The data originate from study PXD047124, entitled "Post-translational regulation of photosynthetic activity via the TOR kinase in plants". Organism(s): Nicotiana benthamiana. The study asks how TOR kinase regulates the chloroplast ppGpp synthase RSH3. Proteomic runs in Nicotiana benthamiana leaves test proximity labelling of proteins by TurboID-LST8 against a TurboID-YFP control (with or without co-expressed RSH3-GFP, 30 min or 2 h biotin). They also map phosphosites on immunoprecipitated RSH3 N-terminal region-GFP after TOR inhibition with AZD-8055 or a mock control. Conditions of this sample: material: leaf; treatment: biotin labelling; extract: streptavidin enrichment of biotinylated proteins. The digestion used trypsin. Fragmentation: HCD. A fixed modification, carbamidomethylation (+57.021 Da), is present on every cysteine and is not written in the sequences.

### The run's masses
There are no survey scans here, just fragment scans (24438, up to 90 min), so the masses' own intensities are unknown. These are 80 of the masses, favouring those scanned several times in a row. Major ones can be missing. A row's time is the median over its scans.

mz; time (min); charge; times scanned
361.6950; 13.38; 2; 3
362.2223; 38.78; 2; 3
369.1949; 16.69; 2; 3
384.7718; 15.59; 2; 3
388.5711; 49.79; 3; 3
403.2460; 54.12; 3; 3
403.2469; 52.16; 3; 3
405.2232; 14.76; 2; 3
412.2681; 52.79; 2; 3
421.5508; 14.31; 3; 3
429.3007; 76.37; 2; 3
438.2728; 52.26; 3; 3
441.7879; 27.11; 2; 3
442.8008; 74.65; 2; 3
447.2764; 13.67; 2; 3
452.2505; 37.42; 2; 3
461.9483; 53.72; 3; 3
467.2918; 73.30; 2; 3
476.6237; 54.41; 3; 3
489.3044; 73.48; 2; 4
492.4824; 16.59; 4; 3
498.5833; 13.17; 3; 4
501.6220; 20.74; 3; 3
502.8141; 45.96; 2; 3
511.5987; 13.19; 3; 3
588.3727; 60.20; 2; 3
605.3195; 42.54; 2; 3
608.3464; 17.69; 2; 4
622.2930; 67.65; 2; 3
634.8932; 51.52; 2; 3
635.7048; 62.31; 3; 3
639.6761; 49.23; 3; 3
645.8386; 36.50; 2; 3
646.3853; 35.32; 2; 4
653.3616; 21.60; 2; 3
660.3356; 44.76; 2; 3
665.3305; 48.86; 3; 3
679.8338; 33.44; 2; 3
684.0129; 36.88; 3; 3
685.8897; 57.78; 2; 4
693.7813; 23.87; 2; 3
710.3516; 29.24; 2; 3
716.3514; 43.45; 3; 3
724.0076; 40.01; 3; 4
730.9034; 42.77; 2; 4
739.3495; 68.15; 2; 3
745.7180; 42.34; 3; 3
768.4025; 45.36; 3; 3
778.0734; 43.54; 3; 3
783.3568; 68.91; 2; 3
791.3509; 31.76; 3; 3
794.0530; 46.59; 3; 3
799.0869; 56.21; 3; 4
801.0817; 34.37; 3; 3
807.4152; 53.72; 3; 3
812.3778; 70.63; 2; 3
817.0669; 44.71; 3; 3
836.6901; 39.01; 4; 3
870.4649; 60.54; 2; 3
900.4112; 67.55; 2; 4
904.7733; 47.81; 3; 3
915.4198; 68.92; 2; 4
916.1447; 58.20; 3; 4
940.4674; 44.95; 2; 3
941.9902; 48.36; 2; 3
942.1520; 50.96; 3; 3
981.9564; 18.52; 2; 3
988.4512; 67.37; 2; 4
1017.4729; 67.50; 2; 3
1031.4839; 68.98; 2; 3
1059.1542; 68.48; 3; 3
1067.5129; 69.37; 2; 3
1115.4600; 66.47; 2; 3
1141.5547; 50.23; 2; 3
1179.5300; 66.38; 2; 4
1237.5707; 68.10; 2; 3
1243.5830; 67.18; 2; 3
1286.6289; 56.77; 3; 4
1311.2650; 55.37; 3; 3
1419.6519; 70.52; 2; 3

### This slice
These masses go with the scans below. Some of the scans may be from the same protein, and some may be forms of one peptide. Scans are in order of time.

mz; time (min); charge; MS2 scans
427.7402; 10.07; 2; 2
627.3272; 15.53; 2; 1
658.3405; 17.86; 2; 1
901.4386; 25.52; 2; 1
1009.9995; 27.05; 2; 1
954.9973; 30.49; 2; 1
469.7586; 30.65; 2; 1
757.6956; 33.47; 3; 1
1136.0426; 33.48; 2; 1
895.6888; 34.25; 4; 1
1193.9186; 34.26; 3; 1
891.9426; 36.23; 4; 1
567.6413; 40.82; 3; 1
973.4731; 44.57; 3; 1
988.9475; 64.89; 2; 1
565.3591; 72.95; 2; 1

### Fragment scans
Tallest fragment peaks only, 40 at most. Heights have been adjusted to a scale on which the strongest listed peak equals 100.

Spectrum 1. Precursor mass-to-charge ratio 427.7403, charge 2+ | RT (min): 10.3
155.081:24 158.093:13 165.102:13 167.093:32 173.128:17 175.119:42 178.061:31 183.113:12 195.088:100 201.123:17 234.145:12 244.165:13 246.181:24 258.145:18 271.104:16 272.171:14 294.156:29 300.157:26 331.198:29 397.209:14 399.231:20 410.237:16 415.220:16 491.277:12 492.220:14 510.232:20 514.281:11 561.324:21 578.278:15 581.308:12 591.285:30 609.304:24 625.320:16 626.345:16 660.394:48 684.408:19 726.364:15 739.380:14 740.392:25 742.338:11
Top candidate: GHVESVVK (0.99)
Source protein: Plasma membrane ATPase (LOC104244523, A0A1U7YHG3, Nicotiana sylvestris)
Assigned peaks:
246.181	y2
561.324	y5
660.394	y6
399.231	y7 2+
195.088	b2
294.156	b3
510.232	b5
609.304	b6
492.220	b5-H2O
591.285	b6-H2O
167.093	a2
581.308	a6
415.220	internal VESV

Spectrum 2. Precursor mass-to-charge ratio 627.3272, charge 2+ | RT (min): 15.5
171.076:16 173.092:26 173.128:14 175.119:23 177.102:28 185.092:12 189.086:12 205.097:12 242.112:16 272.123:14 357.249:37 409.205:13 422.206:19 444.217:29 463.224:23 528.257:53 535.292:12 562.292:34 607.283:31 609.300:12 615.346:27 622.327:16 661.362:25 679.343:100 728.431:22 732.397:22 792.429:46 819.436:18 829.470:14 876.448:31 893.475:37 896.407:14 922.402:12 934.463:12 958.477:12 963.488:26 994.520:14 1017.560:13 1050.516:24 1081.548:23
Top candidate: ATSTTLGSLM[+15.9949]QK (0.99)
Source protein: Uncharacterized abhydrolase domain-containing protein DDB_G0269086-like (LOC104248825, A0A1U7YW82, Nicotiana sylvestris)
Assigned peaks:
422.206	y3
535.292	y4
622.327	y5
679.343	y6
792.429	y7
893.475	y8
994.520	y9
1081.548	y10
173.092	b2
615.346	y6-CH4SO
728.431	y7-CH4SO
876.448	y8-NH3
1017.560	y10-CH4SO
242.112	b3-H2O

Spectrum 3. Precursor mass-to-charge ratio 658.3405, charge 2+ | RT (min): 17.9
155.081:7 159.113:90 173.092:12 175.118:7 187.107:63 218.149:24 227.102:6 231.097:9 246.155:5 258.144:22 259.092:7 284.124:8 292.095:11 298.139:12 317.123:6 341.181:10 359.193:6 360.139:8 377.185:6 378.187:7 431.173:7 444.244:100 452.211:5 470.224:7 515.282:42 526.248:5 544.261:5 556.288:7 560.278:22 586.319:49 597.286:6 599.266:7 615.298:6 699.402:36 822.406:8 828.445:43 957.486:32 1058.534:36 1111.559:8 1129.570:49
Top candidate: SVATEELAAPEAK (0.99)
Source protein: Uncharacterized abhydrolase domain-containing protein DDB_G0269086-like (LOC104248825, A0A1U7YW82, Nicotiana sylvestris)
Assigned peaks:
218.149	y2
444.244	y4
515.282	y5
586.319	y6
699.402	y7
828.445	y8
957.486	y9
1058.534	y10
1129.570	y11
187.107	b2
258.144	b3
359.193	b4
1111.559	y11-H2O
556.288	y11-H2O 2+
341.181	b4-H2O
470.224	b5-H2O
599.266	b6-H2O
159.113	a2
155.081	internal AT-H2O
173.092	internal AT
227.102	internal PE
231.097	internal TE
259.092	internal EE
298.139	internal APE
360.139	internal TEE
431.173	internal ATEE

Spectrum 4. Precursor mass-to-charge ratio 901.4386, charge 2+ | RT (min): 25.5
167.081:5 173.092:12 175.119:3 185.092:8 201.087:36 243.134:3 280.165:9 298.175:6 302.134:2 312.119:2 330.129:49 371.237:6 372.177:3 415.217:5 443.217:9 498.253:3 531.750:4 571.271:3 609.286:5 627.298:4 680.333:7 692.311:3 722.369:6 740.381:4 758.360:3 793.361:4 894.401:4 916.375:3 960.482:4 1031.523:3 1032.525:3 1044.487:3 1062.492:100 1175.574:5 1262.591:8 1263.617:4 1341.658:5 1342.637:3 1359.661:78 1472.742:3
Top candidate: AEELPSIPATSAE[+14.0157]SEEK (0.25); else AEELPSIPATSAESE[+14.0157]EK (0.25); else AEELPSIPATSAESEE[+14.0157]K (0.25)
Source protein: Uncharacterized abhydrolase domain-containing protein DDB_G0269086-like (LOC104248825, A0A1U7YW82, Nicotiana sylvestris), if the peptide is right
Assigned peaks (first sequence):
793.361	y7
894.401	y8
1062.492	y10
531.750	y10 2+
1175.574	y11
1359.661	y13
680.333	y13 2+
1472.742	y14
201.087	b2
330.129	b3
443.217	b4
627.298	b6
740.381	b7
1044.487	y10-H2O
1341.658	y13-H2O
1342.637	y13-NH3
312.119	b3-H2O
609.286	b6-H2O
722.369	b7-H2O
173.092	a2
302.134	a3
415.217	a4
167.081	internal PS-H2O
185.092	internal PS
243.134	internal EL
280.165	internal LPS-H2O
298.175	internal LPS
372.177	internal EEL
571.271	internal PATSAE[+14.0157]

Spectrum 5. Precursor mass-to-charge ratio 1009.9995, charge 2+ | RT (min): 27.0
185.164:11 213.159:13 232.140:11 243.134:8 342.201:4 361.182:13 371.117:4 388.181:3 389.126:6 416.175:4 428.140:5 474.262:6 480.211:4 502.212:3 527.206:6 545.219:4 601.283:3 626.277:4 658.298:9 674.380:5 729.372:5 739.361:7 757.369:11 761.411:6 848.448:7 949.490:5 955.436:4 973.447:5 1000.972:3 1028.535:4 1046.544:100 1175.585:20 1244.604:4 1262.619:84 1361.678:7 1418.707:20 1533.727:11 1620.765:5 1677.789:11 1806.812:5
Top candidate: VLEGSDGVSEPTSSSLIEGR (0.99)
Source protein: Probable plastid-lipid-associated protein 12, chloroplastic (LOC104218198, A0A1U7VX13, Nicotiana sylvestris)
Assigned peaks:
232.140	y2
361.182	y3
474.262	y4
674.380	y6
761.411	y7
848.448	y8
949.490	y9
1046.544	y10
1175.585	y11
1262.619	y12
1361.678	y13
1418.707	y14
1533.727	y15
1620.765	y16
1677.789	y17
213.159	b2
342.201	b3
601.283	b6
658.298	b7
757.369	b8
973.447	b10
1028.535	y10-H2O
1244.604	y12-H2O
739.361	b8-H2O
955.436	b10-H2O
185.164	a2
729.372	a8
243.134	internal LE
389.126	internal EGSD

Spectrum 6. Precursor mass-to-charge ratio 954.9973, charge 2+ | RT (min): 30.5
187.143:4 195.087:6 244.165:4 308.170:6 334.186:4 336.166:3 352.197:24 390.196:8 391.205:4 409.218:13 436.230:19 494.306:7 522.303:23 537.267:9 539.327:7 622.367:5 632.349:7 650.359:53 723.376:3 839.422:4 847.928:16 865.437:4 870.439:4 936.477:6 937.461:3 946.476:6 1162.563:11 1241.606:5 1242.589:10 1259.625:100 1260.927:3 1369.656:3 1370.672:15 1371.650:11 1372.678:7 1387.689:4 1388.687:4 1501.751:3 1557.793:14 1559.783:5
Top candidate: TLHGLQPPEATNLFNEK (0.99)
Source protein: Plasma membrane ATPase (LOC104244523, A0A1U7YHG3, Nicotiana sylvestris)
Assigned peaks:
390.196	y3
537.267	y4
865.437	y7
936.477	y8
1162.563	y10
1387.689	y12
1557.793	y14
847.928	y15 2+
352.197	b3
409.218	b4
522.303	b5
650.359	b6
1259.625	b12
1369.656	y12-H2O
1370.672	y12-NH3
839.422	y15-NH3 2+
334.186	b3-H2O
391.205	b4-H2O
632.349	b6-H2O
1241.606	b12-H2O
1242.589	b12-NH3
1501.751	b14-H2O
187.143	a2
494.306	a5
622.367	a6
946.476	prec-NH3 2+
195.087	internal HG
308.170	internal LHG
436.230	internal HGLQ
1388.687	y12 iso1

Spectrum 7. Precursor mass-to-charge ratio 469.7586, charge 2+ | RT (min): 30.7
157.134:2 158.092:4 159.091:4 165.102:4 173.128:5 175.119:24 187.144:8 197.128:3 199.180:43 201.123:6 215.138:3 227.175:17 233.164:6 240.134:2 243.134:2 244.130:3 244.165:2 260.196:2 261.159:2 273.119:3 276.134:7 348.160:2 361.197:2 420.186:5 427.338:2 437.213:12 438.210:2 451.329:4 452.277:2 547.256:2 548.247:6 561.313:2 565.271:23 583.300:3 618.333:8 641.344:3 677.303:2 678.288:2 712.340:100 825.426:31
Top candidate: ILFQFDR (0.99)
Source protein: Probable plastid-lipid-associated protein 12, chloroplastic (LOC104218198, A0A1U7VX13, Nicotiana sylvestris)
Assigned peaks:
175.119	y1
437.213	y3
565.271	y4
712.340	y5
825.426	y6
227.175	b2
158.092	y1-NH3
273.119	y2-NH3
420.186	y3-NH3
547.256	y4-H2O
548.247	y4-NH3
348.160	y5-NH3 2+
199.180	a2
233.164	internal LF-CO
261.159	internal LF
276.134	internal FQ

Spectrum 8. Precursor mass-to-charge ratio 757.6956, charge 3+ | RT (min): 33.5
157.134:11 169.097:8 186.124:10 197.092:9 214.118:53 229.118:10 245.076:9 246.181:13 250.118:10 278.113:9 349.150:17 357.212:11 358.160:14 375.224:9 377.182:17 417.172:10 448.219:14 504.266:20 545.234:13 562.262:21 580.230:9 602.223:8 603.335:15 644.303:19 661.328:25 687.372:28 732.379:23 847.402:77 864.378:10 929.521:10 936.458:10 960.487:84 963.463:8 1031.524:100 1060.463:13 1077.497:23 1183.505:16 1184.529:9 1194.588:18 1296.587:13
Top candidate: VNYANVSTNNYALDEVEEVK (0.99)
Source protein: Photosystem I reaction center subunit IV B, chloroplastic (PSAEB, Q41229, Nicotiana sylvestris)
Assigned peaks:
246.181	y2
375.224	y3
504.266	y4
603.335	y5
732.379	y6
847.402	y7
960.487	y8
1031.524	y9
1194.588	y10
214.118	b2
377.182	b3
448.219	b4
562.262	b5
661.328	b6
1077.497	b10
357.212	y3-H2O
197.092	b2-NH3
545.234	b5-NH3
644.303	b6-NH3
1060.463	b10-NH3
186.124	a2
229.118	internal LD
245.076	internal DE
250.118	internal NY-CO
278.113	internal NY
349.150	internal NYA
358.160	internal LDE
417.172	internal STNN

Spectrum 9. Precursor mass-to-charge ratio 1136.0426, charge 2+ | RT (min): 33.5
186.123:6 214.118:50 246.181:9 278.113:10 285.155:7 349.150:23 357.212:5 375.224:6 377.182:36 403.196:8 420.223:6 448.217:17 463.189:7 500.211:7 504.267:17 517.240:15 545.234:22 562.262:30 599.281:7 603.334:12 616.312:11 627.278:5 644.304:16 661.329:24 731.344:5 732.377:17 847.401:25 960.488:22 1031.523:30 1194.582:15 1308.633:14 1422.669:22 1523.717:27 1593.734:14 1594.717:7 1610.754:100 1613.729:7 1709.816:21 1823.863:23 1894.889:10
The same neutral mass as scan 8, in a different charge state and at about the same time. Recurring here: that scan's y3, y4, y5, y6, y7, y8, y9 and y10.
Top candidate: VNYANVSTNNYALDEVEEVK (0.99)
Source protein: Photosystem I reaction center subunit IV B, chloroplastic (PSAEB, Q41229, Nicotiana sylvestris)
Assigned peaks:
246.181	y2
375.224	y3
504.267	y4
603.334	y5
732.377	y6
847.401	y7
960.488	y8
1031.523	y9
1194.582	y10
1308.633	y11
1422.669	y12
1523.717	y13
1610.754	y14
1709.816	y15
1823.863	y16
1894.889	y17
214.118	b2
377.182	b3
448.217	b4
562.262	b5
661.329	b6
357.212	y3-H2O
1593.734	y14-NH3
545.234	b5-NH3
644.304	b6-NH3
186.123	a2
420.223	a4
278.113	internal NY
285.155	internal ANV
349.150	internal NYA
463.189	internal NYAN

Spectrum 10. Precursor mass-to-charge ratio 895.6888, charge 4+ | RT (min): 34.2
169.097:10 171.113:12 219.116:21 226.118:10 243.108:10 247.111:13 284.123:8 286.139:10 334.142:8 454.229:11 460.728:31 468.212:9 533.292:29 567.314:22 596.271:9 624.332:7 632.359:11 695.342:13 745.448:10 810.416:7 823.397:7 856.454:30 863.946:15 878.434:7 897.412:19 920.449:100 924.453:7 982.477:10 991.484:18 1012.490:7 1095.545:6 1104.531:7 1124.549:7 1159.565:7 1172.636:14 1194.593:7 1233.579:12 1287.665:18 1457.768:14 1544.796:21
Top candidate: GLDPALGWNGIVAQQHYGNQQVNQAPQVQSM[+15.9949]SK (0.90)
Source protein: Protein PLANT CADMIUM RESISTANCE 8 (LOC104227357, A0A1U7WUH1, Nicotiana sylvestris)
Assigned peaks:
468.212	y4
596.271	y5
695.342	y6
823.397	y7
920.449	y8
460.728	y8 2+
991.484	y9
1233.579	y11
171.113	b2
286.139	b3
454.229	b5
567.314	b6
624.332	b7
810.416	b8
924.453	b9
1124.549	b21 2+
856.454	y8-CH4SO
169.097	internal PA
226.118	internal PQ
243.108	internal NQ
284.123	internal DPA

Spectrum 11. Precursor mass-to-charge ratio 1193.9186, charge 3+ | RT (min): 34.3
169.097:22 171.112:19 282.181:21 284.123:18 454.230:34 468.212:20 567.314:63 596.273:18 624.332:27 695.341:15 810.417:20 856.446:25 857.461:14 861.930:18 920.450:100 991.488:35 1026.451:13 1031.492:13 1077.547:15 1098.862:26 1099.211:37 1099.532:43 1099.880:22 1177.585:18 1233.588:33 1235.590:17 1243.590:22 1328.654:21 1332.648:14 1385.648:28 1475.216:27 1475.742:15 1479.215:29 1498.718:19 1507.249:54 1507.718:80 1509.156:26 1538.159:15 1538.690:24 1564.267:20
The same neutral mass as scan 10, in a different charge state and at about the same time. Shared peaks include that scan's b7, b8, y4, y5, y6, y8, y9 and y11.
Top candidate: GLDPALGWNGIVAQQHYGNQQVNQAPQVQSM[+15.9949]SK (0.90)
Source protein: Protein PLANT CADMIUM RESISTANCE 8 (LOC104227357, A0A1U7WUH1, Nicotiana sylvestris)
Assigned peaks:
468.212	y4
596.273	y5
695.341	y6
920.450	y8
991.488	y9
1233.588	y11
1332.648	y12
1243.590	y22 2+
1328.654	y24 2+
1385.648	y25 2+
1507.249	y27 2+
171.112	b2
454.230	b5
567.314	b6
624.332	b7
810.417	b8
856.446	y8-CH4SO
1475.216	y27-CH4SO 2+
1498.718	y27-NH3 2+
1077.547	b11-NH3
169.097	internal PA
282.181	internal PAL
284.123	internal DPA

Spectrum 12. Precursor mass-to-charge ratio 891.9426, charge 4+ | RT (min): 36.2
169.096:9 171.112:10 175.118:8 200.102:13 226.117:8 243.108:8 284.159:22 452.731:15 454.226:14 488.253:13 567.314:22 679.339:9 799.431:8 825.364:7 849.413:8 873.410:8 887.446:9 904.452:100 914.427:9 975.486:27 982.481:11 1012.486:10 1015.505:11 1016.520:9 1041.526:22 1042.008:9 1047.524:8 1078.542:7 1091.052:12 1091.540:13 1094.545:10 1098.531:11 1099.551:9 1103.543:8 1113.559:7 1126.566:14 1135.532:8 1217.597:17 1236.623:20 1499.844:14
Top candidate: GLDPALGWNGIVAQQHYGNQQVNQAPQVQSMSK at M+1 (0.80)
Source protein: Protein PLANT CADMIUM RESISTANCE 8 (LOC104227357, A0A1U7WUH1, Nicotiana sylvestris), if the peptide is right
Assigned peaks:
679.339	y6
904.452	y8
452.731	y8 2+
975.486	y9
488.253	y9 2+
1103.543	y10
1217.597	y11
171.112	b2
454.226	b5
567.314	b6
1094.545	b11
887.446	prec-NH3 4+
169.096	internal PA
200.102	internal AQ
226.117	internal PQ
243.108	internal NQ

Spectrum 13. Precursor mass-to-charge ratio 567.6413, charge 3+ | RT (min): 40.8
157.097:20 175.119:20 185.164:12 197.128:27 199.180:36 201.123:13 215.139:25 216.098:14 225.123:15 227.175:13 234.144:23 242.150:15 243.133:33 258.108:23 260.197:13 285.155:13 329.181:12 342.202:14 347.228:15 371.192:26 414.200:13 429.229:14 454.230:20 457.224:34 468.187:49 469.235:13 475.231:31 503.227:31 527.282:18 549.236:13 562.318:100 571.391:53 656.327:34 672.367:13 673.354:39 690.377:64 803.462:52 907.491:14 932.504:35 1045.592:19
Top candidate: GVQELEIELQSQLSK (0.99)
Source protein: Keratin, type I cytoskeletal 9 (KRT9, P35527, Homo sapiens) (or a close relative), a common contaminant
Assigned peaks:
234.144	y2
347.228	y3
562.318	y5
690.377	y6
803.462	y7
932.504	y8
1045.592	y9
157.097	b2
285.155	b3
414.200	b4
527.282	b5
656.327	b6
672.367	y6-H2O
673.354	y6-NH3
201.123	internal LS
215.139	internal EL-CO
216.098	internal QS
225.123	internal EL-H2O
242.150	internal LQ
243.133	internal EL
258.108	internal QE
329.181	internal LQS
371.192	internal QEL

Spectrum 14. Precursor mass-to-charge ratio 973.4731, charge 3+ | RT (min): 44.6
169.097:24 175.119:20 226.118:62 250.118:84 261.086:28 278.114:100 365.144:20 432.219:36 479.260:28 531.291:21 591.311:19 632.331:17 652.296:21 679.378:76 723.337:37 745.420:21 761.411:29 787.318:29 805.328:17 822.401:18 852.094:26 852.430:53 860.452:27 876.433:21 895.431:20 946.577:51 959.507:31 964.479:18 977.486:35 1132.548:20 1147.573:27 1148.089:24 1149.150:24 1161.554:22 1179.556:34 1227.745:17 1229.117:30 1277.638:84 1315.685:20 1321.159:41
Top candidate: no reliable match

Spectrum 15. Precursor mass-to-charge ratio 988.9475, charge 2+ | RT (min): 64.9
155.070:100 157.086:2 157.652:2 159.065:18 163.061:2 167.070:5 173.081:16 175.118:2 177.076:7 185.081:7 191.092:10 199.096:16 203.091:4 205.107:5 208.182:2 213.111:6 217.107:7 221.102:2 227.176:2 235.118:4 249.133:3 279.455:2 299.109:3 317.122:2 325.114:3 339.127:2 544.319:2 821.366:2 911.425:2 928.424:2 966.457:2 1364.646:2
Top candidate: none found

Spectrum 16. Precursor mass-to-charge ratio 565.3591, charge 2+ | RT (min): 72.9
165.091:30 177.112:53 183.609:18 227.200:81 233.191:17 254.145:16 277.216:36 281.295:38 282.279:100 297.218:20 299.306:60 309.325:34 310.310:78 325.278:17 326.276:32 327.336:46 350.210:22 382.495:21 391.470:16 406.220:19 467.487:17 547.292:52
Top candidate: no confident match

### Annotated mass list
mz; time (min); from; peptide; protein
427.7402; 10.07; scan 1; GHVESVVK; Plasma membrane ATPase (A0A1U7YHG3)
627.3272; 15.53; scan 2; ATSTTLGSLM[+15.9949]QK; Uncharacterized abhydrolase domain-containing protein DDB_G0269086-like (A0A1U7YW82)
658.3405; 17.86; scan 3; SVATEELAAPEAK; Uncharacterized abhydrolase domain-containing protein DDB_G0269086-like (A0A1U7YW82)
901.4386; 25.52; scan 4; AEELPSIPATSAE[+14.0157]SEEK (only a guess); Uncharacterized abhydrolase domain-containing protein DDB_G0269086-like (A0A1U7YW82), if the peptide is right
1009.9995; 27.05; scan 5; VLEGSDGVSEPTSSSLIEGR; Probable plastid-lipid-associated protein 12, chloroplastic (A0A1U7VX13)
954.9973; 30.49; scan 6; TLHGLQPPEATNLFNEK; Plasma membrane ATPase (A0A1U7YHG3)
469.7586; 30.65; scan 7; ILFQFDR; Probable plastid-lipid-associated protein 12, chloroplastic (A0A1U7VX13)
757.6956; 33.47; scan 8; VNYANVSTNNYALDEVEEVK; PSAEB
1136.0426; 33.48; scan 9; VNYANVSTNNYALDEVEEVK; PSAEB
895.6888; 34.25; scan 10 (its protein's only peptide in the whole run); GLDPALGWNGIVAQQHYGNQQVNQAPQVQSM[+15.9949]SK; Protein PLANT CADMIUM RESISTANCE 8 (A0A1U7WUH1) (rests on one peptide)
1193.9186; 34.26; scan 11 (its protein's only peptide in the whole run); GLDPALGWNGIVAQQHYGNQQVNQAPQVQSM[+15.9949]SK; Protein PLANT CADMIUM RESISTANCE 8 (A0A1U7WUH1) (rests on one peptide)
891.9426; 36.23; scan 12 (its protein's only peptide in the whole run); GLDPALGWNGIVAQQHYGNQQVNQAPQVQSMSK at M+1 (uncertain); Protein PLANT CADMIUM RESISTANCE 8 (A0A1U7WUH1), if the peptide is right (rests on one peptide)
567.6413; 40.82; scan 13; GVQELEIELQSQLSK; KRT9 of Homo sapiens (or a close relative), a contaminant
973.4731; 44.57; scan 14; not assigned; -
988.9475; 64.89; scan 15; not assigned; -
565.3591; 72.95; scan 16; not assigned; -

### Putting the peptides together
- Scans 1 and 6: 2 peptides of Plasma membrane ATPase (LOC104244523, A0A1U7YHG3, Nicotiana sylvestris). These scans cover residues 884-900 and 930-937 of its 952 residues.
- Scans 2 and 3: 2 peptides of Uncharacterized abhydrolase domain-containing protein DDB_G0269086-like (LOC104248825, A0A1U7YW82, Nicotiana sylvestris). These scans cover residues 518-529 and 648-660 of its 796 residues. Scan 4 may belong here too.
- Scans 5 and 7: 2 peptides of Probable plastid-lipid-associated protein 12, chloroplastic (LOC104218198, A0A1U7VX13, Nicotiana sylvestris). These scans cover residues 92-111 and 178-184 of its 399 residues.